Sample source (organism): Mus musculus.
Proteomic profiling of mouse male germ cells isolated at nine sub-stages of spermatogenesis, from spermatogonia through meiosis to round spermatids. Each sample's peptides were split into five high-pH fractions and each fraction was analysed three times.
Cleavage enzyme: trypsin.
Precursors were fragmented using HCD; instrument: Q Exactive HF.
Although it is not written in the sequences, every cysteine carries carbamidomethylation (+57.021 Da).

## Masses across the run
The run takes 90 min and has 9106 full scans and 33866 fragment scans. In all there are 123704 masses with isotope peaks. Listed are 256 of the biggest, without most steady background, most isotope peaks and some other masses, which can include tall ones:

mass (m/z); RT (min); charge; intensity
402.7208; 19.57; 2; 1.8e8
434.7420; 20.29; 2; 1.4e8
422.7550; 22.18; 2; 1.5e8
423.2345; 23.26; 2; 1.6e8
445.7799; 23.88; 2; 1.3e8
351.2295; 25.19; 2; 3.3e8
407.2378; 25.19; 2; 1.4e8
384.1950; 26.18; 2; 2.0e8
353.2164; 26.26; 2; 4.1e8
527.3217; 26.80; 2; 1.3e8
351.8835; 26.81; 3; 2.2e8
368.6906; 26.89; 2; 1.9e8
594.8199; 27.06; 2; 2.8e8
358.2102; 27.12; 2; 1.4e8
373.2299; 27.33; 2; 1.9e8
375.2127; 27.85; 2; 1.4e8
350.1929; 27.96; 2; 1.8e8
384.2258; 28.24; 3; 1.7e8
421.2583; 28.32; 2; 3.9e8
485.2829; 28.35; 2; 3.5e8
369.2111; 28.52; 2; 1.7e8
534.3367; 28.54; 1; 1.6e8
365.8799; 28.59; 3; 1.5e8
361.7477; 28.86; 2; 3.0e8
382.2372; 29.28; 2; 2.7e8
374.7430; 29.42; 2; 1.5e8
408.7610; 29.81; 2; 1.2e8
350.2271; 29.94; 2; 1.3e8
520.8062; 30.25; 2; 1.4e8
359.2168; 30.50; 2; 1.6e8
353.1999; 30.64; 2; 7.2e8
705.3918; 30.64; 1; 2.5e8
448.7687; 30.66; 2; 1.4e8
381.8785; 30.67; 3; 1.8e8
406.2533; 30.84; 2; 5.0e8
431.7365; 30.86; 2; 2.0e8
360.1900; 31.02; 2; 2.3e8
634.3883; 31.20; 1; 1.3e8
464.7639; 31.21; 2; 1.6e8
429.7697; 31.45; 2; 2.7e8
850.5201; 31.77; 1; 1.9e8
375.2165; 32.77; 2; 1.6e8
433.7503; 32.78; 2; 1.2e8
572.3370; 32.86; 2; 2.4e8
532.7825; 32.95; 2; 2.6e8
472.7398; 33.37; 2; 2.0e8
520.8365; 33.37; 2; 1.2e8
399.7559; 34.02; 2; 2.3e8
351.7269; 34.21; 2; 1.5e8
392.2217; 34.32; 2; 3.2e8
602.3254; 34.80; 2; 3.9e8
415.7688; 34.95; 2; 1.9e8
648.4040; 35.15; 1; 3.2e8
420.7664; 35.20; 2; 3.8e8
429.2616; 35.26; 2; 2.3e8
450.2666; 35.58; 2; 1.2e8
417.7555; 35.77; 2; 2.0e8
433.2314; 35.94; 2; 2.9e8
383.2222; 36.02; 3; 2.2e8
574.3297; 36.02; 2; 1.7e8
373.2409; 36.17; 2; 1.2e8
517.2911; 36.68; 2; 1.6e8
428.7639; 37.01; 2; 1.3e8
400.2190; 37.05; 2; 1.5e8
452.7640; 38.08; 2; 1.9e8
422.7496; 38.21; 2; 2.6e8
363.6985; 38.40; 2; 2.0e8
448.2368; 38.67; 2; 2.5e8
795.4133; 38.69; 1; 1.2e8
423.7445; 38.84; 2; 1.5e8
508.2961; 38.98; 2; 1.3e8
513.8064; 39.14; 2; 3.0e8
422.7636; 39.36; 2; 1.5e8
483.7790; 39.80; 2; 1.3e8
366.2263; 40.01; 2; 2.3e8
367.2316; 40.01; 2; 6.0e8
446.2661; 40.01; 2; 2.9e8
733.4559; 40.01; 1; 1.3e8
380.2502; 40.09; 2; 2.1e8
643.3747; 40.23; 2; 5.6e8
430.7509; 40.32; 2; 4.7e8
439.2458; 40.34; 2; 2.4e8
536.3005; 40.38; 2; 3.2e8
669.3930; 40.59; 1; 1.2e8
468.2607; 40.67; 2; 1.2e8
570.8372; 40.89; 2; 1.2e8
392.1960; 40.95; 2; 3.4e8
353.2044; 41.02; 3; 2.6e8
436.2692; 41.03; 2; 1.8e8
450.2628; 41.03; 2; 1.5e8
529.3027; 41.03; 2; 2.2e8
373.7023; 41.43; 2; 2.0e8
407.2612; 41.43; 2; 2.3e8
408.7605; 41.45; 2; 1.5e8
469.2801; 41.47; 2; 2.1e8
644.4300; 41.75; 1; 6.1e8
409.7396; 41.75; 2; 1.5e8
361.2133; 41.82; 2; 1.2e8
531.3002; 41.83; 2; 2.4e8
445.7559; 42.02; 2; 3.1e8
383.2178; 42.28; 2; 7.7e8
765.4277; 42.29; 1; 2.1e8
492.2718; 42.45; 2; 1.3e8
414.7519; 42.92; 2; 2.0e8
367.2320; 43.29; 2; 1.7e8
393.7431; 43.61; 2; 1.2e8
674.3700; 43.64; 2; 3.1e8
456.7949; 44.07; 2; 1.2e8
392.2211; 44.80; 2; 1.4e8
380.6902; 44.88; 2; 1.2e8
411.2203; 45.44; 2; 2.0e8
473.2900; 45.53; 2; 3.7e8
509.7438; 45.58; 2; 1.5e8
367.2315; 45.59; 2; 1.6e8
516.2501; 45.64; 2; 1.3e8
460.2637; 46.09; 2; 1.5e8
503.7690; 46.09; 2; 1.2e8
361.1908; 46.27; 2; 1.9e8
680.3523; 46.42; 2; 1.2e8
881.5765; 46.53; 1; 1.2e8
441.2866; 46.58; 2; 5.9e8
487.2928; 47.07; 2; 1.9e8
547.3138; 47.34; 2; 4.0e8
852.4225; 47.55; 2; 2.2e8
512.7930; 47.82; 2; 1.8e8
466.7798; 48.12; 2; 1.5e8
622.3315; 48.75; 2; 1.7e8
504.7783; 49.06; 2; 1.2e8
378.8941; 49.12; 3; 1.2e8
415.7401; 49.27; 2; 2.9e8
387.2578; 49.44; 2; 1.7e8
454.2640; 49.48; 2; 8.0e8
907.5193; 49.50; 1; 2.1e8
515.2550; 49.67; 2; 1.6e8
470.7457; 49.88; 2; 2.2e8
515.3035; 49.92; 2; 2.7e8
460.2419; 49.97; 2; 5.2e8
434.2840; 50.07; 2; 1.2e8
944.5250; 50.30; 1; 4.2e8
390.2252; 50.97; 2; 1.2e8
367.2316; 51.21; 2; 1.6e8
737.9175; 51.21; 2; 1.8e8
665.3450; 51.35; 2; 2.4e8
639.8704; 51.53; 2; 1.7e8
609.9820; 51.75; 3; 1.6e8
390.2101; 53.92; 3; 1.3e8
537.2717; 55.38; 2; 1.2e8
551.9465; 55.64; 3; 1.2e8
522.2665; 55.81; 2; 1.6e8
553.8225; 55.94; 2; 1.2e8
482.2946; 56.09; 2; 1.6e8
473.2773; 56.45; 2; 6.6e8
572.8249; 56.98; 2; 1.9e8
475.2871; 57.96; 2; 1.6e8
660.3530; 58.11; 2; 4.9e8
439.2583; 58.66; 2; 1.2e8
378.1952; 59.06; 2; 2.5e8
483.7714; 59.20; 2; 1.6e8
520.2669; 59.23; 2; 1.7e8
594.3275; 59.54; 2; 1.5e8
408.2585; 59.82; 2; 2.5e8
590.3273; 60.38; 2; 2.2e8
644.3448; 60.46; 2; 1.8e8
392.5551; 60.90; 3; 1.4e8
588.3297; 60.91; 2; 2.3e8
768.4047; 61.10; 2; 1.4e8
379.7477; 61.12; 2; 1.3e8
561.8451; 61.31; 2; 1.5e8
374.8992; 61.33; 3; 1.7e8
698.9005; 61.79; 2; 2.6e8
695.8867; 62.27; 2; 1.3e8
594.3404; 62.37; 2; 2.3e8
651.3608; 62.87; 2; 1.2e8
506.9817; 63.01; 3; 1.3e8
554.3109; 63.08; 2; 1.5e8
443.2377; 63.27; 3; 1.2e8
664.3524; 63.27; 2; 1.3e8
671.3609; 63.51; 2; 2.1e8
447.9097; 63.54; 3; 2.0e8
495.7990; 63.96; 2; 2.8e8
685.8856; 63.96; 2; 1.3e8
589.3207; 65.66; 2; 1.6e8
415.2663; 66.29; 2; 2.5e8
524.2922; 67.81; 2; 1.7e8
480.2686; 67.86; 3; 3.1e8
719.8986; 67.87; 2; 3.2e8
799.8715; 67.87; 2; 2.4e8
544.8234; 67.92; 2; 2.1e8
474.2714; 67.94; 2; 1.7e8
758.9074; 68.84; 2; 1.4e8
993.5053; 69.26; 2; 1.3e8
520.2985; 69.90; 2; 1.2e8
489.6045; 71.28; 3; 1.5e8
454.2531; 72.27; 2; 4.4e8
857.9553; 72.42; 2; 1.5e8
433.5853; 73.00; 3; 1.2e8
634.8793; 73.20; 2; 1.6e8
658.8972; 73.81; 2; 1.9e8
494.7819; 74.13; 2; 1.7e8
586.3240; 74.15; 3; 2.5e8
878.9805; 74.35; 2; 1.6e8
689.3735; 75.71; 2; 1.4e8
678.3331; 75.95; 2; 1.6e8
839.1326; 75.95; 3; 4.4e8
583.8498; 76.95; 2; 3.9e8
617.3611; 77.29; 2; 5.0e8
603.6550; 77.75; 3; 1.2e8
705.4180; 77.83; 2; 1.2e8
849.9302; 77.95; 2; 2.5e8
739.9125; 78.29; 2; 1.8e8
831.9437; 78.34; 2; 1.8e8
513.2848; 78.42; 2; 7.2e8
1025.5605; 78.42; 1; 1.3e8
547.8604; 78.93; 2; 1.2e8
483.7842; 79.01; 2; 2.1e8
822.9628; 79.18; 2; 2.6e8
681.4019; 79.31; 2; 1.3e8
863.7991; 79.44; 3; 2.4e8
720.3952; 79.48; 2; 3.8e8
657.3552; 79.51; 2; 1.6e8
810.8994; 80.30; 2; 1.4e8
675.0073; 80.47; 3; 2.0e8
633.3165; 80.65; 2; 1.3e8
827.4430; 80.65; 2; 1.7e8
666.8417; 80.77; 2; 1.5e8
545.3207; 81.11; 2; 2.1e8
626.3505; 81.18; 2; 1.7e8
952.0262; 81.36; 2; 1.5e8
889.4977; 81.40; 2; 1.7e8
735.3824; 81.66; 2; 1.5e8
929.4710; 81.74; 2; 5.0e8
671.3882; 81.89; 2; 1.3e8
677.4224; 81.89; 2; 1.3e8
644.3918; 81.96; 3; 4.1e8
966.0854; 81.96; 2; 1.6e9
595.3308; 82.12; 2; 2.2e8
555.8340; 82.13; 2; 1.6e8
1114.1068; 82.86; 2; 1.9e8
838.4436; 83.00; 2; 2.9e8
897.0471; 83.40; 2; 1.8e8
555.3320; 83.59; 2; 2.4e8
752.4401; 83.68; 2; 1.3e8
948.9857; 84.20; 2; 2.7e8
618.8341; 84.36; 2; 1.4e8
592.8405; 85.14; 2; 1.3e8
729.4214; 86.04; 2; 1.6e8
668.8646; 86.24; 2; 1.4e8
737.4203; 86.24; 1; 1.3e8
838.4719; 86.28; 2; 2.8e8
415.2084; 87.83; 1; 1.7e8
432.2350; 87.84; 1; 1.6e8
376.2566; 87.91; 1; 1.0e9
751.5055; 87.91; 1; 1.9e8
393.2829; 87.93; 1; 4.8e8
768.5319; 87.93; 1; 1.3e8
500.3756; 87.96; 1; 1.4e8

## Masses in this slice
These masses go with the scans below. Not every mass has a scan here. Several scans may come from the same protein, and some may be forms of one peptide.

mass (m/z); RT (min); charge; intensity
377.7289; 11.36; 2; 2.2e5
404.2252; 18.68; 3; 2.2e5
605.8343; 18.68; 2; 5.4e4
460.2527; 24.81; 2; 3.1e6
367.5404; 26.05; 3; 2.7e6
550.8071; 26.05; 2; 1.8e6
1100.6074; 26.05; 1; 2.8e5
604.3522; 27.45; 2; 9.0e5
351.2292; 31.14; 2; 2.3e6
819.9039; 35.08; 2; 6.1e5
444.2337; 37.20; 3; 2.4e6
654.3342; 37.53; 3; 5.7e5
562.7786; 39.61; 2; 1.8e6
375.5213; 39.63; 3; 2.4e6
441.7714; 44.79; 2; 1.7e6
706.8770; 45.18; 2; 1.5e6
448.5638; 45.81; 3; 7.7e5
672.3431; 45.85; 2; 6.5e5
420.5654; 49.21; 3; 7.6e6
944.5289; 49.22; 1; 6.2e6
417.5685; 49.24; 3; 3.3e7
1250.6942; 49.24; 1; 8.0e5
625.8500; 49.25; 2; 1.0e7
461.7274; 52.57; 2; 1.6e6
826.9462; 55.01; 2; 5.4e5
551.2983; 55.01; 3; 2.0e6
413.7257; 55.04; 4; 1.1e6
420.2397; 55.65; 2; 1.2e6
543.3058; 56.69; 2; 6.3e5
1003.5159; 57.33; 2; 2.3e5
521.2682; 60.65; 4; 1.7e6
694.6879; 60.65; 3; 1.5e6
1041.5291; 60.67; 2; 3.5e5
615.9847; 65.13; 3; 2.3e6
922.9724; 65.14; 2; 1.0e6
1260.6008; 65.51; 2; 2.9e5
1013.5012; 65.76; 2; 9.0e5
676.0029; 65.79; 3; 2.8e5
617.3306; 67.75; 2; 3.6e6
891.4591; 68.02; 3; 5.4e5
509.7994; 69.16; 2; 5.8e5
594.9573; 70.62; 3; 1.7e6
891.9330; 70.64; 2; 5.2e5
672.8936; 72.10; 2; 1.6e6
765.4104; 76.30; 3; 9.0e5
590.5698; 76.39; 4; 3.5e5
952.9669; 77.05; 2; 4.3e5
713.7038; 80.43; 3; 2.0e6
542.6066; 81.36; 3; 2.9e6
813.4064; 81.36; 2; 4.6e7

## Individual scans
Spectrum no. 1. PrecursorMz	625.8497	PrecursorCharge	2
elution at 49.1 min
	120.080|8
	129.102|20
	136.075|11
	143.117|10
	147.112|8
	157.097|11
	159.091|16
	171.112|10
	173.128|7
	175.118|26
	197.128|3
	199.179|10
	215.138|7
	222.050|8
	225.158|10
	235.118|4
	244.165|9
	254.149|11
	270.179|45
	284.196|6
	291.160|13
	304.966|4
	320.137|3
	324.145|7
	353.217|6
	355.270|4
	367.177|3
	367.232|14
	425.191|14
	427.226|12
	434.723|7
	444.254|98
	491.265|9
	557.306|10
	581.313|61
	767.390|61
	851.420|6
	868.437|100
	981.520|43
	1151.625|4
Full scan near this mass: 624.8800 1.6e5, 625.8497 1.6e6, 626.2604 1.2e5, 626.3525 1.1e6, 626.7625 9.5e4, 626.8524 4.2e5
Sequences that fit: {"VGIITWHPTAR": "99%"}
Source protein: Coronin-1B (Coro1b, Q9WUM3)
Peak identities: 129.102 a2, 143.117 internal GI-CO, 157.097 b2, 159.091 W immonium, 171.112 internal GI, 175.118 y1, 197.128 internal IT-H2O, 215.138 internal IT, 235.118 internal HP, 270.179 b3, 284.196 internal GII, 291.160 y5²⁺, 324.145 internal WH, 425.191 internal TWH, 427.226 y4-NH3, 434.723 y7²⁺, 444.254 y4, 491.265 y8²⁺, 581.313 y5, 767.390 y6, 868.437 y7, 981.520 y8, 1151.625 y10

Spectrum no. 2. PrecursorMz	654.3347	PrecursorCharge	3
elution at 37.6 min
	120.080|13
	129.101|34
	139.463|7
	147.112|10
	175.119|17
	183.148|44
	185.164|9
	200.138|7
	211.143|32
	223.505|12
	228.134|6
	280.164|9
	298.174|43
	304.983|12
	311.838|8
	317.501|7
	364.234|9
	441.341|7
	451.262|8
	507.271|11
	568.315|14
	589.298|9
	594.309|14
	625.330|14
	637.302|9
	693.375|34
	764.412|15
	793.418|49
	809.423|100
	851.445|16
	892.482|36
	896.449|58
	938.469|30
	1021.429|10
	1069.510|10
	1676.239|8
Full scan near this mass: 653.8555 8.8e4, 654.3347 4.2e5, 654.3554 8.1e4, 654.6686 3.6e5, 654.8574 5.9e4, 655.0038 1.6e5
Sequences that fit: {"LIHSSSPAVMSSAVSTSATK": "99%"}
Source protein: Nuclear pore complex protein Nup214 (Nup214, Q80U93)
Peak identities: 129.101 y1-H2O, 147.112 y1, 364.234 b3, 451.262 b4, 507.271 y5, 594.309 y6, 625.330 b6, 693.375 y7, 764.412 y8, 793.418 b8, 851.445 y9, 892.482 b9, 938.469 y10, 1069.510 y11

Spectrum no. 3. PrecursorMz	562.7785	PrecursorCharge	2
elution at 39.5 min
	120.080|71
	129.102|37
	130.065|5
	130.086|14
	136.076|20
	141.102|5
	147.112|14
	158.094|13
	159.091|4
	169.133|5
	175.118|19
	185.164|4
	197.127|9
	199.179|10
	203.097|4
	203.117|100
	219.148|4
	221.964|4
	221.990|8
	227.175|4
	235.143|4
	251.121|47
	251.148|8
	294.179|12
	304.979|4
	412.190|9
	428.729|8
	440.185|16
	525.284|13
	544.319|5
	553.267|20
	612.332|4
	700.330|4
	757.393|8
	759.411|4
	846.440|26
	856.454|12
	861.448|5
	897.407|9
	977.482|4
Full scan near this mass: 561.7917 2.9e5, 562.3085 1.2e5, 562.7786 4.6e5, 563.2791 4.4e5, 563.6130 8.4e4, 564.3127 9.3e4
Sequences that fit: {"FMSSQHLFK": "99%"}
Source protein: Brefeldin A-inhibited guanine nucleotide-exchange protein 2 (Arfgef2, A2A5R2)
Peak identities: 120.080 F immonium, 129.102 y1-H2O, 130.086 y1-NH3, 147.112 y1, 251.121 a2, 294.179 y2, 440.185 internal SSQH, 544.319 y4, 759.411 y6, 846.440 y7, 977.482 y8

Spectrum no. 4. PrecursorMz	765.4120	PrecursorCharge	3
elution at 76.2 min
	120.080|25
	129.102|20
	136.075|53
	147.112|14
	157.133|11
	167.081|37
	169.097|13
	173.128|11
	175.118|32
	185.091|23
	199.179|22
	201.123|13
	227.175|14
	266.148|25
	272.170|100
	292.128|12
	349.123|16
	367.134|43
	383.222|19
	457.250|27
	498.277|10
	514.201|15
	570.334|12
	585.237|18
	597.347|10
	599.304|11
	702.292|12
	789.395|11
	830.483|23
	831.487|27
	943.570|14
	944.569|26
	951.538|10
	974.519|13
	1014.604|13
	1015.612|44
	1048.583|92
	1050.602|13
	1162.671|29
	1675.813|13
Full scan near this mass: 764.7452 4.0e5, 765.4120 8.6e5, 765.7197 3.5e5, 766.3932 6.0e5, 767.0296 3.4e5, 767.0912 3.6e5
Sequences that fit: {"ILGFSQPDSSLVPSVPAVSVHR at M+2": "90%"}
Source protein: GTPase Era, mitochondrial (Eral1, Q9CZU4)
Peak identities: 120.080 F immonium, 175.118 y1, 199.179 a2, 227.175 b2, 292.128 internal GFS, 383.222 y7²⁺, 498.277 y4, 597.347 y5, 599.304 internal PDSSLV, 951.538 y9, 1048.583 y10

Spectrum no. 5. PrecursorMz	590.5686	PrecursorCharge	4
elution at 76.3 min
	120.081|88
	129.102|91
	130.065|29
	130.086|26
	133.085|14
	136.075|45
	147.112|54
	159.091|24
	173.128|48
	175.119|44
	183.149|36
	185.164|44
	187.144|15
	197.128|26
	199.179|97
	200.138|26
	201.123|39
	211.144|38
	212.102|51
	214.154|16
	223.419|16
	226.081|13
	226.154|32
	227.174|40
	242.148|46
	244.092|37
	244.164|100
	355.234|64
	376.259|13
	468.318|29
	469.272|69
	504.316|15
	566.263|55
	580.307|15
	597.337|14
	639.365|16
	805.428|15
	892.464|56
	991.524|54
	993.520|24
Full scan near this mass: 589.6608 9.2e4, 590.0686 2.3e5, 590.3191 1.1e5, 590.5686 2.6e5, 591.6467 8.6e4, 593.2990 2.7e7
Sequences that fit: {"LLQLPNMTVENIVSAHQPQPK at M+2": "95%"}
Source protein: Ubiquitin-associated protein 2 (Ubap2, Q91VX2)
Peak identities: 129.102 y1-H2O, 130.086 y1-NH3, 147.112 y1, 173.128 internal TV-CO, 183.149 internal LP-CO, 199.179 a2, 201.123 internal TV, 211.144 internal LP, 212.102 internal PN, 214.154 internal LQ-CO, 226.081 internal EN-H2O, 226.154 y2-H2O, 227.174 b2, 242.148 internal LQ, 244.092 internal EN, 244.164 y2, 355.234 b3, 468.318 b4, 469.272 y4, 580.307 y5-NH3, 597.337 y5, 805.428 y7, 892.464 y8, 991.524 y9, 993.520 b18²⁺

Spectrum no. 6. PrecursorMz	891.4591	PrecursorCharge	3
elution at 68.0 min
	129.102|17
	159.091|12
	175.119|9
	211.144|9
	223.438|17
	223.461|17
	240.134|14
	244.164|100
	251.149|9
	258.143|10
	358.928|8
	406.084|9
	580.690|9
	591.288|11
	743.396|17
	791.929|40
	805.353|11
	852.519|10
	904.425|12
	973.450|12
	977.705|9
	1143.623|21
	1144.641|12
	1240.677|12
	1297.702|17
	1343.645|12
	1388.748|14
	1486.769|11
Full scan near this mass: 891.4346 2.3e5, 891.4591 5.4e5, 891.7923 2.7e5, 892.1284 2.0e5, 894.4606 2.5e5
Sequences that fit: {"[Gln->pyro-Glu]-QQHQTQAVSVPPPGLESFSSLAKPR": "90%"}
Source protein: Ubiquitin-associated protein 2 (Ubap2, Q91VX2)
Peak identities: 175.119 y1, 240.134 internal AVS-H2O, 258.143 internal AVS, 743.396 y14²⁺, 791.929 y15²⁺, 805.353 b7, 904.425 b8, 973.450 b9-H2O, 1388.748 y13

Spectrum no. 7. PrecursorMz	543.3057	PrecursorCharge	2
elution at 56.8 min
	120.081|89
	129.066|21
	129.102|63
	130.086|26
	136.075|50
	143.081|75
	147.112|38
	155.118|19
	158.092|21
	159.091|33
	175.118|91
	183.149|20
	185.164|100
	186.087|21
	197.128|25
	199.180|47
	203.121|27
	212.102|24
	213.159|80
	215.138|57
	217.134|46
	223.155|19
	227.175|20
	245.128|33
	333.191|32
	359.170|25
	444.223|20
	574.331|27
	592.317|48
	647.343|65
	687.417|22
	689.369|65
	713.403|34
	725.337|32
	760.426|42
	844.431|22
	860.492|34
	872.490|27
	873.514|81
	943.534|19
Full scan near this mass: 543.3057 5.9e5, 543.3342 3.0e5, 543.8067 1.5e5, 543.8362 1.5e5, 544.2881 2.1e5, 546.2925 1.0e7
Sequences that fit: {"AAAGQLLQWK": "99%"}
Source protein: WD repeat- and FYVE domain-containing protein 4 (Wdfy4, E9Q2M9)
Peak identities: 129.102 y1-H2O, 130.086 y1-NH3, 143.081 b2, 147.112 y1, 159.091 W immonium, 333.191 y2, 444.223 y3-NH3, 574.331 y4, 687.417 y5, 872.490 y7, 943.534 y8

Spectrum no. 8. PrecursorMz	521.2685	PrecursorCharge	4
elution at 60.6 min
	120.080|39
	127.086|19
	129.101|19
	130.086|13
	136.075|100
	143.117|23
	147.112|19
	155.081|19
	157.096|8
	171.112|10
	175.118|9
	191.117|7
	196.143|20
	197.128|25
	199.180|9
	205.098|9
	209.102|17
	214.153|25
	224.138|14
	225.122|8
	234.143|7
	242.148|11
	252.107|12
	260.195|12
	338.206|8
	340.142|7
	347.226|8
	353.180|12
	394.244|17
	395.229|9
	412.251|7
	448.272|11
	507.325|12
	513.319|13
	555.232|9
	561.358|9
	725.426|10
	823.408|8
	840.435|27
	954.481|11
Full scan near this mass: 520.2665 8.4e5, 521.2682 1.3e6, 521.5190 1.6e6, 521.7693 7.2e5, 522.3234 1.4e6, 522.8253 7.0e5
Sequences that fit: {"QLIGLYTMAHNPNMTHLK": "90%"}
Source protein: Protein zwilch homolog (Zwilch, Q8R060)
Peak identities: 129.101 y1-H2O, 130.086 y1-NH3, 136.075 Y immonium, 143.117 internal IG-CO, 147.112 y1, 171.112 internal IG, 209.102 internal AH, 214.153 a2, 224.138 b2-H2O, 225.122 b2-NH3, 242.148 b2, 252.107 internal HN, 260.195 y2, 338.206 b3-NH3, 340.142 internal MAH, 394.244 b4-H2O, 395.229 b4-NH3, 412.251 b4, 507.325 b5-H2O, 823.408 y7-NH3, 840.435 y7, 954.481 y8

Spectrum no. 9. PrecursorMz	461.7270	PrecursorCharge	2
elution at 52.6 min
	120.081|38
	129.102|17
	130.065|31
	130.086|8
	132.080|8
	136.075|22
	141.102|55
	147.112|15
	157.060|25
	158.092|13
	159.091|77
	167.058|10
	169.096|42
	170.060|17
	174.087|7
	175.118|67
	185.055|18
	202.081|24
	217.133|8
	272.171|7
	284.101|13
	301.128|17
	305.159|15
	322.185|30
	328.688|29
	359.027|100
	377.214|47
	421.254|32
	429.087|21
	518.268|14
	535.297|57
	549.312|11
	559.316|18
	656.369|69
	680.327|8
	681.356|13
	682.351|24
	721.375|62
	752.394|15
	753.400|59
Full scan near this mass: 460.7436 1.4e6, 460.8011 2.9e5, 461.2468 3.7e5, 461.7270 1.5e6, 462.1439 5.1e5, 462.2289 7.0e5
Sequences that fit: {"SNWNVFR": "99%"}
Source protein: Lysine-specific demethylase 3A (Kdm3a, Q6PCM1)
Peak identities: 120.081 F immonium, 158.092 y1-NH3, 159.091 W immonium, 174.087 a2, 175.118 y1, 185.055 b2-NH3, 202.081 b2, 305.159 y2-NH3, 322.185 y2, 421.254 y3, 518.268 y4-NH3, 535.297 y4, 721.375 y5

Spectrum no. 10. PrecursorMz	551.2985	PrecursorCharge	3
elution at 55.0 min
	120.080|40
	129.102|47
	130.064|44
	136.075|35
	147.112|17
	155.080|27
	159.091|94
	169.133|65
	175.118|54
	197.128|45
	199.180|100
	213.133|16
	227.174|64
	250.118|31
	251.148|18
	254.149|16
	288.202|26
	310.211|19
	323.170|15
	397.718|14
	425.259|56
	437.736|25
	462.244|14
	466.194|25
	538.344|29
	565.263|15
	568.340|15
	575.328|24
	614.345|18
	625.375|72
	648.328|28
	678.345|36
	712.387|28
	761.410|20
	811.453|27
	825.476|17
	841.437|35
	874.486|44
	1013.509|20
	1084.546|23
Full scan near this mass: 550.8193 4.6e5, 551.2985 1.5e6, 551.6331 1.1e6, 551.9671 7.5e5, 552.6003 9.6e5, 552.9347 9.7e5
Sequences that fit: {"KPGVSVASDWSIHLR": "99%"}
Source protein: Neutral alpha-glucosidase AB (Ganab, Q8BHN3)
Peak identities: 159.091 W immonium, 175.118 y1, 213.133 y3²⁺, 254.149 internal PGV, 288.202 y2, 397.718 y6-NH3²⁺, 425.259 y3, 538.344 y4, 568.340 b6, 625.375 y5, 811.453 y6, 841.437 b9, 1013.509 y8, 1084.546 y9

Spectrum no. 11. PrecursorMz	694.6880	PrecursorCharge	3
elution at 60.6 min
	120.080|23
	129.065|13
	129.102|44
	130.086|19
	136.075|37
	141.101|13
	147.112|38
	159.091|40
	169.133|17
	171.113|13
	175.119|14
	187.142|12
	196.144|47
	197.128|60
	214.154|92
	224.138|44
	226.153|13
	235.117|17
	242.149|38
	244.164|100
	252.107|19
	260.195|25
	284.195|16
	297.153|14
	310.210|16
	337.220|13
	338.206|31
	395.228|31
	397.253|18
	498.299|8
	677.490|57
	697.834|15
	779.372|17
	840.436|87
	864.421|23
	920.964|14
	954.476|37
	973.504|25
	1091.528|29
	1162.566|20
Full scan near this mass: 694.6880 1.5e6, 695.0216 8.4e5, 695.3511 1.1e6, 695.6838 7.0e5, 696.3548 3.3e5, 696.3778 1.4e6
The same neutral mass as scan 8, at another charge and at about the same time. Recurring here: that scan's b2, y1, y2, y7 and y8.
Sequences that fit: {"QLIGLYTMAHNPNMTHLK": "99%"}
Source protein: Protein zwilch homolog (Zwilch, Q8R060)
Peak identities: 129.102 y1-H2O, 130.086 y1-NH3, 136.075 Y immonium, 147.112 y1, 171.113 internal IG, 214.154 a2, 224.138 b2-H2O, 242.149 b2, 252.107 internal HN, 260.195 y2, 284.195 internal LIG, 337.220 b3-H2O, 338.206 b3-NH3, 395.228 b4-NH3, 397.253 y3, 498.299 y4, 697.834 y12²⁺, 779.372 y13²⁺, 840.436 y7, 864.421 y15²⁺, 920.964 y16²⁺, 954.476 y8, 973.504 b9-H2O, 1091.528 y9, 1162.566 y10

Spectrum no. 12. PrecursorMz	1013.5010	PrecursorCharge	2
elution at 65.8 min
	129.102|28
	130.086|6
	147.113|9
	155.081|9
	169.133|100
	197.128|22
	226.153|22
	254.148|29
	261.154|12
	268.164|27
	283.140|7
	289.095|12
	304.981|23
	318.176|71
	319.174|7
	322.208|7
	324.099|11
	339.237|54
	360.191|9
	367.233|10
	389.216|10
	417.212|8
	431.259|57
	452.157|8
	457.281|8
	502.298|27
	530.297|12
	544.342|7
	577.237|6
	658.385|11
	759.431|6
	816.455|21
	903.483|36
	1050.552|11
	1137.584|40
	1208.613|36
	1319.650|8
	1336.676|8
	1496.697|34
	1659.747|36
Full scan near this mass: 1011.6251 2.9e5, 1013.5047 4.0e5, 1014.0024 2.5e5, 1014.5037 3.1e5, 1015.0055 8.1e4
Sequences that fit: {"LGPVYCQASFSGTNIIGNK": "99%"}
Source protein: Glucocorticoid receptor (Nr3c1, P06537)
Peak identities: 129.102 y1-H2O, 130.086 y1-NH3, 147.113 y1, 155.081 internal GP, 169.133 internal PV-CO, 197.128 internal PV, 254.148 internal GPV, 261.154 y2, 268.164 b3, 289.095 internal CQ, 318.176 y3, 324.099 internal YC, 339.237 a4, 360.191 internal PVY, 367.233 b4, 417.212 internal GPVY, 431.259 y4, 452.157 internal YCQ, 502.298 a5, 530.297 b5, 544.342 y5, 658.385 y6, 759.431 y7, 816.455 y8, 903.483 y9, 1050.552 y10, 1137.584 y11, 1208.613 y12, 1319.650 y13-NH3, 1336.676 y13, 1496.697 y14

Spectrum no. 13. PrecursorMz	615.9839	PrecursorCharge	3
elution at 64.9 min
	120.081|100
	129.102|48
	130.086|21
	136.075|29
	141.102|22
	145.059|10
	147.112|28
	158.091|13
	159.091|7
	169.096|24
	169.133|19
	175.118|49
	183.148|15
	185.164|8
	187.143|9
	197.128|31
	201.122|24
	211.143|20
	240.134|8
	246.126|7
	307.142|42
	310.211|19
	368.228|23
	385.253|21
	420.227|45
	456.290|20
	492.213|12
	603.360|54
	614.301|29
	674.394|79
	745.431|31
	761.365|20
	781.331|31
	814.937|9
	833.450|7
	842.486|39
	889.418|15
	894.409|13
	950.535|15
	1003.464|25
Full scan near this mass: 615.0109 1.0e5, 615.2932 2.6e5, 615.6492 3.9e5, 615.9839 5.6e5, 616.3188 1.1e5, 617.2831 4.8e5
Sequences that fit: {"KPECVFQNPAAFAPLR at M+1": "99%"}
Source protein: Dual specificity protein kinase TTK (Ttk, P35761)
Peak identities: 120.081 F immonium, 158.091 y1-NH3, 169.096 b3-H2O²⁺, 175.118 y1, 183.148 internal PL-CO, 211.143 internal PL, 240.134 internal PAA, 368.228 y3-NH3, 385.253 y3, 456.290 y4, 603.360 y5, 614.301 b5, 674.394 y6, 745.431 y7, 761.365 b6, 842.486 y8, 889.418 b7, 1003.464 b8

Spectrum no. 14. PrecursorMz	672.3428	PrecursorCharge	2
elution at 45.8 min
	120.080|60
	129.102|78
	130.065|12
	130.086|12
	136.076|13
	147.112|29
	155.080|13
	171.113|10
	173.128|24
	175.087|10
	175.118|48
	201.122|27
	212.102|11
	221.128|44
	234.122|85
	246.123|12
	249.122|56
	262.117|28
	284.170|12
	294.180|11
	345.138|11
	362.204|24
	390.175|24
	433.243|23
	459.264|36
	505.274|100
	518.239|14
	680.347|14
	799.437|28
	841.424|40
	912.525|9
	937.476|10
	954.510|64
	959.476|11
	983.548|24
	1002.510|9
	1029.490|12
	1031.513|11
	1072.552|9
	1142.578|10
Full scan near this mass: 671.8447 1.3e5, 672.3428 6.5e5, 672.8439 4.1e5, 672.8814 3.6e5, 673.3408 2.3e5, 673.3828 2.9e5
Sequences that fit: {"NFQPFALNHQK": "90%"}
Source protein: E3 ubiquitin-protein ligase RMND5A (Rmnd5a, Q80YQ8)
Peak identities: 120.080 F immonium, 129.102 y1-H2O, 130.086 y1-NH3, 147.112 y1, 234.122 a2, 262.117 b2, 390.175 b3, 680.347 internal PFALNH, 937.476 y8-NH3, 954.510 y8

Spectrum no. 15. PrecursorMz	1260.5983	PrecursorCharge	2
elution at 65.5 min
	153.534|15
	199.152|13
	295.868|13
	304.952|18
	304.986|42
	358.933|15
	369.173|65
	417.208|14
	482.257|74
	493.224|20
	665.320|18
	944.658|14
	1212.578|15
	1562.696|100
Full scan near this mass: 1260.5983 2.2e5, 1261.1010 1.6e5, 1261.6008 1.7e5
Sequences that fit: {"[Gln->pyro-Glu]-QGSLINSFKPSGPTAASCQLSSGDK": "60%", "none of these": "40%"}
Source protein: Nuclear pore complex protein Nup214 (Nup214, Q80U93), if the peptide is right
Peak identities: 369.173 b4, 482.257 b5, 493.224 y5, 665.320 b7-H2O, 1562.696 y16

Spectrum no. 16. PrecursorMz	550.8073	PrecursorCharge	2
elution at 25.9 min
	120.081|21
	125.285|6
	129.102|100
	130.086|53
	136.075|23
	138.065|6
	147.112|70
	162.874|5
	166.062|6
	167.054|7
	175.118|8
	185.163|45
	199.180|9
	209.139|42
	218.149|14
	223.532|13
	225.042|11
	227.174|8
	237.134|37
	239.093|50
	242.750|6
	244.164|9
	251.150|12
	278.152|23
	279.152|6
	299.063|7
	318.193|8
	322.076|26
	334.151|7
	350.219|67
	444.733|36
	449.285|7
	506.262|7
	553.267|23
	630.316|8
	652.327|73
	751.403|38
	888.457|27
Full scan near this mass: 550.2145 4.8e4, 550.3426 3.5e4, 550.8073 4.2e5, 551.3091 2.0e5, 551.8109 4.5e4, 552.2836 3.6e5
Sequences that fit: {"VIHVVSSTMK": "99%"}
Source protein: SHC SH2 domain-binding protein 1 (Shcbp1, Q9Z179)
Peak identities: 129.102 y1-H2O, 130.086 y1-NH3, 147.112 y1, 185.163 a2, 209.139 internal HV-CO, 237.134 internal HV, 251.150 internal IH, 278.152 y2, 318.193 b6²⁺, 350.219 b3, 444.733 y8²⁺, 449.285 b4, 553.267 y5, 652.327 y6, 751.403 y7, 888.457 y8

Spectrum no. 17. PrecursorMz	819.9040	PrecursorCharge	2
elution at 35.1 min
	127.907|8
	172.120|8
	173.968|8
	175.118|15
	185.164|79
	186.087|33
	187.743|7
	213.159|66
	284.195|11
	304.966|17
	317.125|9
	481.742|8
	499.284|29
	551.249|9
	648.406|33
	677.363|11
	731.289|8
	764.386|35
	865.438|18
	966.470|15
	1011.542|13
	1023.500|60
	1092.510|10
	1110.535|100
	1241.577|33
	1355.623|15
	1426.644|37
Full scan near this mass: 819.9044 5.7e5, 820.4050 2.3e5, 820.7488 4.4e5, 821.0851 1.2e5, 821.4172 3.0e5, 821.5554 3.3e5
Sequences that fit: {"LVANMSGTTSSSSLQR": "99%"}
Source protein: Biorientation of chromosomes in cell division protein 1-like 1 (Bod1l, E9Q6J5)
Peak identities: 175.118 y1, 185.164 a2, 186.087 internal AN, 213.159 b2, 284.195 b3, 317.125 internal ANM, 677.363 y6, 764.386 y7, 865.438 y8, 966.470 y9, 1023.500 y10, 1092.510 y11-H2O, 1110.535 y11, 1241.577 y12, 1355.623 y13, 1426.644 y14

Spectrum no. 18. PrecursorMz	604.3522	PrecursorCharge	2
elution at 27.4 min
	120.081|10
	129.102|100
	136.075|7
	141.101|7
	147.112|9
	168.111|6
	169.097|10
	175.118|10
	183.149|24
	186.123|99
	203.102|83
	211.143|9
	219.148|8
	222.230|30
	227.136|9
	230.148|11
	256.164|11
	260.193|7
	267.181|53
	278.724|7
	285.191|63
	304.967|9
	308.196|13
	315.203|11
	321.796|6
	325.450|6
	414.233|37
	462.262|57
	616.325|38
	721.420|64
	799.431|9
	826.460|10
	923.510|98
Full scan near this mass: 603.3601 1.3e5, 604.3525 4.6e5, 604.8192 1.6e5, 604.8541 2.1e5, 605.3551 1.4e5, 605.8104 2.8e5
Sequences that fit: {"GKVPPLPSTKPS": "90%"}
Source protein: Protein FAM221A (Fam221a, Q8C790)
Peak identities: 168.111 b2-H2O, 169.097 b2-NH3, 183.149 internal PL-CO, 186.123 b2, 203.102 y2, 211.143 internal PL, 230.148 internal TK, 267.181 b3-H2O, 285.191 b3, 308.196 internal PPL, 414.233 y4-H2O, 462.262 y9²⁺, 616.325 y6, 826.460 y8, 923.510 y9

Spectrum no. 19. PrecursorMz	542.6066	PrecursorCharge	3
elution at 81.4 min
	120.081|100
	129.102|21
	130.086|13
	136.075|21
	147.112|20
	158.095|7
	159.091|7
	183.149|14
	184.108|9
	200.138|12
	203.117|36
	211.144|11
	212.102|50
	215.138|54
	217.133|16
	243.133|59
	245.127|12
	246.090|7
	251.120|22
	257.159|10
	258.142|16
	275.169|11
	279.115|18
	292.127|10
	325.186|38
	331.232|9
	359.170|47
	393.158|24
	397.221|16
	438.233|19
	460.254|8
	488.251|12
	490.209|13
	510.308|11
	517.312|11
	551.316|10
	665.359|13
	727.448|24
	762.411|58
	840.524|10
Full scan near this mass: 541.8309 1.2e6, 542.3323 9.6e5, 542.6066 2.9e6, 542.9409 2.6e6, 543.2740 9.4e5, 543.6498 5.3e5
Sequences that fit: {"FMNPFNLPNLYQK": "99%"}
Source protein: Stress-induced-phosphoprotein 1 (Stip1, Q60864)
Peak identities: 120.081 F immonium, 129.102 y1-H2O, 130.086 y1-NH3, 136.075 Y immonium, 147.112 y1, 183.149 internal LP-CO, 184.108 internal NP-CO, 211.144 internal LP, 212.102 internal NP, 217.133 internal PF-CO, 245.127 internal PF, 246.090 internal MN, 251.120 a2, 257.159 y2-H2O, 258.142 y2-NH3, 275.169 y2, 279.115 b2, 292.127 internal YQ, 325.186 internal NLP, 359.170 internal NPF, 393.158 b3, 438.233 y3, 488.251 internal PNLY, 490.209 b4, 551.316 y4, 665.359 y5, 762.411 y6

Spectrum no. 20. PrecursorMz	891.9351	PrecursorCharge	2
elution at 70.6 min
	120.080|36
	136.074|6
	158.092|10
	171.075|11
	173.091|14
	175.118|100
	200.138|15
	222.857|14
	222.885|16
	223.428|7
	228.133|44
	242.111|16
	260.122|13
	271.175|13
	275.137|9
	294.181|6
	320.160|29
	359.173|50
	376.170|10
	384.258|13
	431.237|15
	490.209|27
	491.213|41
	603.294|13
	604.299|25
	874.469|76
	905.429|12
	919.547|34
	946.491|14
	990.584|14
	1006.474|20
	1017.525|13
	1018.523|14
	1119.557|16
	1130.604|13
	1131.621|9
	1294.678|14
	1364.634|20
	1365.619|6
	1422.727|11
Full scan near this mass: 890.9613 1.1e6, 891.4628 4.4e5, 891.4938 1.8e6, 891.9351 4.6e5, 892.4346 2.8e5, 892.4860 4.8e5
Sequences that fit: {"TAFVNMLTCSQVHFK": "99%"}
Source protein: Protein zwilch homolog (Zwilch, Q8R060)
Peak identities: 120.080 F immonium, 173.091 b2, 294.181 y2, 320.160 b3, 431.237 y3, 905.429 y7, 1006.474 y8, 1119.557 y9, 1364.634 y11

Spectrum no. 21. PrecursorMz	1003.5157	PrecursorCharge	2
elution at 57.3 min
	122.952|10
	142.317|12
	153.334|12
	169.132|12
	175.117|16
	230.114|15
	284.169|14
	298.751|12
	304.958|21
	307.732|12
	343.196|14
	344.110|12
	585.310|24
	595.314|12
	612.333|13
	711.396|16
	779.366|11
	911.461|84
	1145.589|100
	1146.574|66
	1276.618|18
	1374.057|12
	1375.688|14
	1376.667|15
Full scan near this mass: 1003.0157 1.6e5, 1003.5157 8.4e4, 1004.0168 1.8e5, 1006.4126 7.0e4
Sequences that fit: {"QTLSSIVMPHPASAPFGHK at M+1": "90%"}
Source protein: Mediator of RNA polymerase II transcription subunit 17 (Med17, Q8VCD5)
Peak identities: 230.114 b2, 284.169 y2, 343.196 b3, 585.310 y5, 612.333 b6-H2O, 711.396 b7-H2O, 911.461 y9, 1145.589 y11, 1276.618 y12, 1375.688 y13

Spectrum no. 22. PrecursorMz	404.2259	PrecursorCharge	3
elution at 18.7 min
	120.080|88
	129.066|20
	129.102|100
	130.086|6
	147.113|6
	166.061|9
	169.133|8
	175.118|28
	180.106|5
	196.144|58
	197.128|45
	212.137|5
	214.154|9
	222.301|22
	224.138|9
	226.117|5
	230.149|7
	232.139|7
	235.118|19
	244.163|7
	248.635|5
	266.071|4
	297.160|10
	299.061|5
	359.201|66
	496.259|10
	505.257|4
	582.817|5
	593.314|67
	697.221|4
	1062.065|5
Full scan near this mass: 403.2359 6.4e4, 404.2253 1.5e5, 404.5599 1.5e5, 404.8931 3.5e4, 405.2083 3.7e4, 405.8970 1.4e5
Sequences that fit: {"QIFTKPHPSR": "90%"}
Source protein: WD repeat- and FYVE domain-containing protein 4 (Wdfy4, E9Q2M9)
Peak identities: 120.080 F immonium, 175.118 y1, 180.106 y3²⁺, 212.137 internal TK-H2O, 214.154 a2, 224.138 b2-H2O, 230.149 internal TK, 235.118 internal PH, 248.635 y4²⁺, 297.160 y5²⁺, 359.201 y3, 496.259 y4, 593.314 y5

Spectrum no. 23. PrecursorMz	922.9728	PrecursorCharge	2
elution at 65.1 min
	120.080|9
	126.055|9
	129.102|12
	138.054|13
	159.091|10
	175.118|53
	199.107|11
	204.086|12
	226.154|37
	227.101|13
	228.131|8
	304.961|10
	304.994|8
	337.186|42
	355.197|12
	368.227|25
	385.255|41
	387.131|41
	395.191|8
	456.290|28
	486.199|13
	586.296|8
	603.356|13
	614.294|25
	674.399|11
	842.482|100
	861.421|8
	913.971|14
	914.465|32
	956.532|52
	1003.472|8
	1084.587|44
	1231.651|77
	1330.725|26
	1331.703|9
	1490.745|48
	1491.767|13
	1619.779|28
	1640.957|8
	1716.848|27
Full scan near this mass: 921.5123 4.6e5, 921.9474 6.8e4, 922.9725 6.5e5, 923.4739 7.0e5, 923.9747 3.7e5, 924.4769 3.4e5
Sequences that fit: {"KPECVFQNPAAFAPLR": "99%"}
Source protein: Dual specificity protein kinase TTK (Ttk, P35761)
Peak identities: 120.080 F immonium, 175.118 y1, 199.107 internal PE-CO, 226.154 b2, 227.101 internal PE, 337.186 b3-H2O, 355.197 b3, 368.227 y3-NH3, 385.255 y3, 387.131 internal PEC, 456.290 y4, 486.199 internal PECV, 586.296 a5, 603.356 y5, 614.294 b5, 674.399 y6, 842.482 y8, 913.971 precursor-H2O²⁺, 914.465 precursor-NH3²⁺, 956.532 y9, 1003.472 b8, 1084.587 y10, 1231.651 y11, 1330.725 y12, 1490.745 y13, 1619.779 y14, 1716.848 y15

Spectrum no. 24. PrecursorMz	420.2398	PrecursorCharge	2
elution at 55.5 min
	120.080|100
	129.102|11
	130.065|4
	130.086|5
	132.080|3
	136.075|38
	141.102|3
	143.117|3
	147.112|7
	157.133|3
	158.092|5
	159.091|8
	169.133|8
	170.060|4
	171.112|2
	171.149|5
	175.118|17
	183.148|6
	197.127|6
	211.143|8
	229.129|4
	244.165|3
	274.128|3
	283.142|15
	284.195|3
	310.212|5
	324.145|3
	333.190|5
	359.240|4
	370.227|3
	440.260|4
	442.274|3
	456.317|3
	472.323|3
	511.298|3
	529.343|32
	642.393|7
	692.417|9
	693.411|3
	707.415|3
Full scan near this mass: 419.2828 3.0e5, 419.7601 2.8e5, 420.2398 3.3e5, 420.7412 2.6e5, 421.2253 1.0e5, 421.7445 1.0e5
Sequences that fit: {"FYGLLAR": "99%"}
Source protein: Glycerate kinase (Glyctk, A0A0R4J1H2)
Peak identities: 120.080 F immonium, 136.075 Y immonium, 143.117 internal GL-CO, 158.092 y1-NH3, 171.112 internal GL, 175.118 y1, 229.129 y2-NH3, 283.142 a2, 284.195 internal GLL, 359.240 y3, 472.323 y4, 529.343 y5

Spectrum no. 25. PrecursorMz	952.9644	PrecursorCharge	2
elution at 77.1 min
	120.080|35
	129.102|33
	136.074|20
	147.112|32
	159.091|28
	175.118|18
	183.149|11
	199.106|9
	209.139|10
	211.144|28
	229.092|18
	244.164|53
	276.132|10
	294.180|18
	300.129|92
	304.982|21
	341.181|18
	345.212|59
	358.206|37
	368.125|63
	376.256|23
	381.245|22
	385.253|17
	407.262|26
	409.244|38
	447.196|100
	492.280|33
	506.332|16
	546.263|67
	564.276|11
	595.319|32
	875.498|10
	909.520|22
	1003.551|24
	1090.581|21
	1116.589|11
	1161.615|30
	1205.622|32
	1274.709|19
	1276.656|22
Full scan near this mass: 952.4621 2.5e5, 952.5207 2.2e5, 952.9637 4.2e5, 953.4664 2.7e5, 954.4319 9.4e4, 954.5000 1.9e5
Sequences that fit: {"YGM[Oxidation]LFAGGTN[Deamidated]GLNVFPTK at M+1": "65%", "none of these": "35%"}
Source protein: Nuclear pore complex protein Nup214 (Nup214, Q80U93), if the peptide is right
Peak identities: 120.080 F immonium, 129.102 y1-H2O, 136.074 Y immonium, 147.112 y1, 276.132 internal FAG, 345.212 y3, 368.125 b3, 492.280 y4, 564.276 b5-CH4SO, 875.498 y8, 1205.622 y12, 1276.656 y13

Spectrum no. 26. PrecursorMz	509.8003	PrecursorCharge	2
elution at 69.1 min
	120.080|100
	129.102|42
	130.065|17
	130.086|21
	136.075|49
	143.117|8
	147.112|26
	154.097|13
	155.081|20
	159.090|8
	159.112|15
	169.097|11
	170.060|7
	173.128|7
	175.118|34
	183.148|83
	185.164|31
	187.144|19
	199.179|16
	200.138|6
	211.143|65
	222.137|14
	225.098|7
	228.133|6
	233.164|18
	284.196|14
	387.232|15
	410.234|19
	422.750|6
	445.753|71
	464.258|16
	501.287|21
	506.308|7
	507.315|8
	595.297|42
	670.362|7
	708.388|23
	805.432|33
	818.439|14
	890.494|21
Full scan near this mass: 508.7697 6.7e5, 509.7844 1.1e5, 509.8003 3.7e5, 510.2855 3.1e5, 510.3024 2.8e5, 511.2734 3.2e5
Sequences that fit: none found

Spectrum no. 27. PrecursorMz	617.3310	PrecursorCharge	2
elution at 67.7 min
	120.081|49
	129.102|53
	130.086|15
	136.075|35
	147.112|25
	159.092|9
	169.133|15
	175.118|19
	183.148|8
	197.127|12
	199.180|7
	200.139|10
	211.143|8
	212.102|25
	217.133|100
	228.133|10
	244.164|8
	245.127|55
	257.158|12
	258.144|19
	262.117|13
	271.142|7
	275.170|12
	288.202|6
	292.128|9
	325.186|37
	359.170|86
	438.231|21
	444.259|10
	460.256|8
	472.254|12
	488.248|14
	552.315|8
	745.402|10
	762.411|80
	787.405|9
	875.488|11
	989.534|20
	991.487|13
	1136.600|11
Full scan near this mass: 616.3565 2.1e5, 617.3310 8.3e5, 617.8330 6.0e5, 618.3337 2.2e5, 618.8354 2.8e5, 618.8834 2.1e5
Relative to scan 19, the neutral mass is about 392.15 Da lighter. Recurring here: that scan's y1, y2, y3 and y6.
Sequences that fit: {"PFNLPNLYQK": "99%"}
Source protein: Stress-induced-phosphoprotein 1 (Stip1, Q60864)
Peak identities: 120.081 F immonium, 129.102 y1-H2O, 130.086 y1-NH3, 136.075 Y immonium, 147.112 y1, 183.148 internal LP-CO, 200.139 internal NL-CO, 211.143 internal LP, 212.102 internal PN, 217.133 a2, 228.133 internal NL, 245.127 b2, 257.158 y2-H2O, 258.144 y2-NH3, 262.117 internal FN, 275.170 y2, 292.128 internal YQ, 325.186 internal NLP, 359.170 b3, 438.231 y3, 444.259 a4, 472.254 b4, 488.248 internal PNLY, 762.411 y6, 875.488 y7, 989.534 y8, 1136.600 y9

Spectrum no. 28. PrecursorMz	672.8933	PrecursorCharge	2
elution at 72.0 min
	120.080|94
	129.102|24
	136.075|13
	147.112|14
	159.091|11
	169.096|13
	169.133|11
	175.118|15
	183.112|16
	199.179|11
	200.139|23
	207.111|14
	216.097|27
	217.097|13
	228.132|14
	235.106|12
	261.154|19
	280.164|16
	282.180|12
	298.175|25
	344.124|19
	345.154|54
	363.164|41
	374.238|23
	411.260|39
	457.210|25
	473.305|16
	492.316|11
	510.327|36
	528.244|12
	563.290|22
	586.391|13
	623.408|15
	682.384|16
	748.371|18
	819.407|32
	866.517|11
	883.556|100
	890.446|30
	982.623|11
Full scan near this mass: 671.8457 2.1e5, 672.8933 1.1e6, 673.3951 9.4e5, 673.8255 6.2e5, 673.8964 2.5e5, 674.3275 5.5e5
Sequences that fit: {"FSQVPSILVLNK": "99%"}
Source protein: GTPase Era, mitochondrial (Eral1, Q9CZU4)
Peak identities: 120.080 F immonium, 129.102 y1-H2O, 147.112 y1, 200.139 internal QV-CO, 207.111 a2, 216.097 internal SQ, 217.097 b2-H2O, 228.132 internal QV, 235.106 b2, 261.154 y2, 280.164 internal PSI-H2O, 298.175 internal PSI, 345.154 b3-H2O, 363.164 b3, 374.238 y3, 411.260 internal PSIL, 473.305 y4, 510.327 internal PSILV, 586.391 y5, 623.408 internal PSILVL, 883.556 y8, 982.623 y9

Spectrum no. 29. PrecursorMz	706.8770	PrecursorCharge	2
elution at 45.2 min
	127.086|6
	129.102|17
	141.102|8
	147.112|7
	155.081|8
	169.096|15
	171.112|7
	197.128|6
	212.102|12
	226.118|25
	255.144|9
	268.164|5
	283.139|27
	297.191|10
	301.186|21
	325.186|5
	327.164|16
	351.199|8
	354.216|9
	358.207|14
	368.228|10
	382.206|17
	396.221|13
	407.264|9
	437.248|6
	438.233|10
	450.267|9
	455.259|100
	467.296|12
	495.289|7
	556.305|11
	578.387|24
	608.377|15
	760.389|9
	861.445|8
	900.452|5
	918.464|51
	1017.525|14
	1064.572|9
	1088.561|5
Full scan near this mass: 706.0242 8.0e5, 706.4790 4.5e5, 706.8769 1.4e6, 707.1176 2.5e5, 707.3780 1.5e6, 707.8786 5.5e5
Sequences that fit: {"LGGPAVGTGFTPPNK": "99%"}
Source protein: Zinc finger protein 516 (Znf516, Q7TSH3)
Peak identities: 127.086 internal GP-CO, 129.102 y1-H2O, 141.102 internal PA-CO, 147.112 y1, 155.081 internal GP, 169.096 internal PA, 171.112 b2, 212.102 internal PN, 226.118 internal GPA, 268.164 internal PAV, 283.139 internal GGPA, 297.191 a4, 325.186 b4, 358.207 y3, 368.228 a5, 396.221 b5, 437.248 y4-H2O, 438.233 y4-NH3, 455.259 y4, 467.296 a6, 495.289 b6, 556.305 y5, 760.389 y7, 861.445 y8, 900.452 y9-H2O, 918.464 y9, 1017.525 y10, 1088.561 y11

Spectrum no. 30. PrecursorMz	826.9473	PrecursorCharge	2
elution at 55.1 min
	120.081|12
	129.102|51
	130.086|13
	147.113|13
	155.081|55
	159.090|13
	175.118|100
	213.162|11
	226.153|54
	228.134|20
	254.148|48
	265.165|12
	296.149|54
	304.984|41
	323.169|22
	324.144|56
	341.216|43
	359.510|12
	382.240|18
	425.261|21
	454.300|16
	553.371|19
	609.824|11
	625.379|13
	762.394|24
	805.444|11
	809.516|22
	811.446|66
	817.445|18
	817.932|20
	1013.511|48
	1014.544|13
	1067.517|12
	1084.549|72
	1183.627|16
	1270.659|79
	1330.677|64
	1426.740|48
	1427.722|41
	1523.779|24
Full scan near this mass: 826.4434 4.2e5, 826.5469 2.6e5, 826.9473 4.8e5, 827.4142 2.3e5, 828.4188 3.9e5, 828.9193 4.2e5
Sequences that fit: {"KPGVSVASDWSIHLR at M+1": "99%"}
Source protein: Neutral alpha-glucosidase AB (Ganab, Q8BHN3)
Peak identities: 155.081 internal PG, 159.090 W immonium, 175.118 y1, 226.153 b2, 254.148 internal PGV, 265.165 b3-H2O, 382.240 b4, 425.261 y3, 625.379 y5, 762.394 y14²⁺, 811.446 y6, 817.445 precursor-H2O²⁺, 817.932 precursor-NH3²⁺, 1013.511 y8, 1067.517 y9-NH3, 1084.549 y9, 1183.627 y10, 1270.659 y11, 1426.740 y13, 1523.779 y14

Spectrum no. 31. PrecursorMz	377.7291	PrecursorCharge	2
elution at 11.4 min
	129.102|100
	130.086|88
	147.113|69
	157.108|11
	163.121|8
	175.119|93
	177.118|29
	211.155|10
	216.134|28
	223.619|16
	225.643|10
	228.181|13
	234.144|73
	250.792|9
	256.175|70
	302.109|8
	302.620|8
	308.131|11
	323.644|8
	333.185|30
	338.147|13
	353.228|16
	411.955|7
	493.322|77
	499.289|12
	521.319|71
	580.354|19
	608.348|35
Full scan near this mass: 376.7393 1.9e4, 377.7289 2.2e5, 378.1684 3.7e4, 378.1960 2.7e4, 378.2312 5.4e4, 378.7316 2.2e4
Sequences that fit: {"RVPPASK": "99%"}
Source protein: Ubiquitin-associated protein 2 (Ubap2, Q91VX2)
Peak identities: 129.102 y1-H2O, 130.086 y1-NH3, 147.113 y1, 216.134 y2-H2O, 225.643 b4²⁺, 228.181 a2, 234.144 y2, 256.175 b2, 353.228 b3, 493.322 a5, 499.289 y5, 521.319 b5, 580.354 a6, 608.348 b6

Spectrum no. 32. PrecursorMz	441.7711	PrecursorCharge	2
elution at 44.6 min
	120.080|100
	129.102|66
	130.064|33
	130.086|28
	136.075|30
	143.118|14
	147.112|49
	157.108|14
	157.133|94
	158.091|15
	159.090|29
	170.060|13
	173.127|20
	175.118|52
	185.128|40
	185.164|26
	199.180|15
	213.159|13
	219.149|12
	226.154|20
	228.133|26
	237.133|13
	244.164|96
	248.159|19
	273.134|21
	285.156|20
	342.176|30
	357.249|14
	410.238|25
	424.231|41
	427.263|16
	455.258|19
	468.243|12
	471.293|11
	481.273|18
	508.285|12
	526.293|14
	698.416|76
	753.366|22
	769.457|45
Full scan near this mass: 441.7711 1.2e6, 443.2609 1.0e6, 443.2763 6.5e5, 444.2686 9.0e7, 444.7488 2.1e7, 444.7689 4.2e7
Sequences that fit: {"LAGGLNLPK": "99%"}
Source protein: Serine-protein kinase ATM (Atm, Q62388)
Peak identities: 129.102 y1-H2O, 130.086 y1-NH3, 147.112 y1, 157.133 a2, 185.128 b2, 226.154 y2-H2O, 228.133 internal GGL, 244.164 y2, 285.156 internal GLN, 342.176 internal GGLN, 357.249 y3, 471.293 y4, 508.285 b6-H2O, 526.293 b6, 698.416 y7, 769.457 y8

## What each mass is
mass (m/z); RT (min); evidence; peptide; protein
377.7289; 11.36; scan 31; RVPPASK; Ubap2
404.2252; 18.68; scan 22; QIFTKPHPSR; Wdfy4
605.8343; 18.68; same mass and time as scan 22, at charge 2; QIFTKPHPSR; Wdfy4
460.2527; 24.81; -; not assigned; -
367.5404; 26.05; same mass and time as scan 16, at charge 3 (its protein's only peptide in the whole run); VIHVVSSTMK; Shcbp1 (rests on one peptide)
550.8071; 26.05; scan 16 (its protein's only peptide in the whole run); VIHVVSSTMK; Shcbp1 (rests on one peptide)
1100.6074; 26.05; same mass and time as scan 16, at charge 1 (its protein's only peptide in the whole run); VIHVVSSTMK; Shcbp1 (rests on one peptide)
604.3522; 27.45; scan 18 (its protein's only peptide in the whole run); GKVPPLPSTKPS; Fam221a (rests on one peptide)
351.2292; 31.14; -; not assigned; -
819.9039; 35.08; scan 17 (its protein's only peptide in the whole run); LVANMSGTTSSSSLQR; Bod1l (rests on one peptide)
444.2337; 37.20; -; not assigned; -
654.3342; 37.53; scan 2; LIHSSSPAVMSSAVSTSATK; Nup214
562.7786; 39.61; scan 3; FMSSQHLFK; Arfgef2
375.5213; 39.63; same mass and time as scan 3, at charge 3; FMSSQHLFK; Arfgef2
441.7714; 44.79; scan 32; LAGGLNLPK; Atm
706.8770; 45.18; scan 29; LGGPAVGTGFTPPNK; Znf516
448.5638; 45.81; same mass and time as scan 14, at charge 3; NFQPFALNHQK; Rmnd5a
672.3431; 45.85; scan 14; NFQPFALNHQK; Rmnd5a
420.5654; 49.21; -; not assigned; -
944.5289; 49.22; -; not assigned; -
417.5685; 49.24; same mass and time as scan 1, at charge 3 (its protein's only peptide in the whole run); VGIITWHPTAR; Coro1b (rests on one peptide)
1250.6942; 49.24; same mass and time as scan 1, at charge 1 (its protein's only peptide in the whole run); VGIITWHPTAR; Coro1b (rests on one peptide)
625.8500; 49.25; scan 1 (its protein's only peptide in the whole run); VGIITWHPTAR; Coro1b (rests on one peptide)
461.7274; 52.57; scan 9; SNWNVFR; Kdm3a
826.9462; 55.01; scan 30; KPGVSVASDWSIHLR at M+1; Ganab
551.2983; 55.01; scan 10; KPGVSVASDWSIHLR; Ganab
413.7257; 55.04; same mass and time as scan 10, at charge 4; KPGVSVASDWSIHLR; Ganab
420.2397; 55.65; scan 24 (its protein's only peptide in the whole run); FYGLLAR; Glyctk (rests on one peptide)
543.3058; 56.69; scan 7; AAAGQLLQWK; Wdfy4
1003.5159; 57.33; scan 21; QTLSSIVMPHPASAPFGHK at M+1; Med17
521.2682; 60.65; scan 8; QLIGLYTMAHNPNMTHLK; Zwilch
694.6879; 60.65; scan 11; QLIGLYTMAHNPNMTHLK; Zwilch
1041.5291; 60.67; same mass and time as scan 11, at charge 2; QLIGLYTMAHNPNMTHLK; Zwilch
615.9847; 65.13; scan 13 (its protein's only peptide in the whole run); KPECVFQNPAAFAPLR at M+1; Ttk (rests on one peptide)
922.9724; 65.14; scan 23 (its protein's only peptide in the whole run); KPECVFQNPAAFAPLR; Ttk (rests on one peptide)
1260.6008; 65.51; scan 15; [Gln->pyro-Glu]-QGSLINSFKPSGPTAASCQLSSGDK (uncertain); Nup214, if the peptide is right
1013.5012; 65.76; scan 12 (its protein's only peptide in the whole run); LGPVYCQASFSGTNIIGNK; Nr3c1 (rests on one peptide)
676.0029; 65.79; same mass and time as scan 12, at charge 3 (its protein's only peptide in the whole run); LGPVYCQASFSGTNIIGNK; Nr3c1 (rests on one peptide)
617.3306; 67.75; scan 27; PFNLPNLYQK; Stip1
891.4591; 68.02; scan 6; [Gln->pyro-Glu]-QQHQTQAVSVPPPGLESFSSLAKPR; Ubap2
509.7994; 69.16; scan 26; not assigned; -
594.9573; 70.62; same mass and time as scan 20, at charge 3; TAFVNMLTCSQVHFK; Zwilch
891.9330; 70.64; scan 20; TAFVNMLTCSQVHFK; Zwilch
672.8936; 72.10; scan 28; FSQVPSILVLNK; Eral1
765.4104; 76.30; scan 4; ILGFSQPDSSLVPSVPAVSVHR at M+2; Eral1
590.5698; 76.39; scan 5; LLQLPNMTVENIVSAHQPQPK at M+2; Ubap2
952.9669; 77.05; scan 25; YGM[Oxidation]LFAGGTN[Deamidated]GLNVFPTK at M+1 (uncertain); Nup214, if the peptide is right
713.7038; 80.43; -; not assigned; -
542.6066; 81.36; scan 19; FMNPFNLPNLYQK; Stip1
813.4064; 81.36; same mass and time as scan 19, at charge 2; FMNPFNLPNLYQK; Stip1

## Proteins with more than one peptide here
- Scans 4 and 28: 2 peptides of GTPase Era, mitochondrial (Eral1, Q9CZU4). These scans cover residues 73-94 and 226-237 of its 437 residues.
- Scans 5, 6 and 31: 3 peptides of Ubiquitin-associated protein 2 (Ubap2, Q91VX2). These scans cover residues 443-467, 481-501 and 509-515 of its 1132 residues.
- Scans 7 and 22: 2 peptides of WD repeat- and FYVE domain-containing protein 4 (Wdfy4, E9Q2M9). These scans cover residues 121-130 and 2810-2819 of its 3183 residues.
- Scans 8, 11 and 20: 2 peptides of Protein zwilch homolog (Zwilch, Q8R060). These scans cover residues 108-125 and 575-589 of its 589 residues.
- Scans 19 and 27: 2 peptides of Stress-induced-phosphoprotein 1 (Stip1, Q60864). These scans cover residues 124-136 of its 543 residues.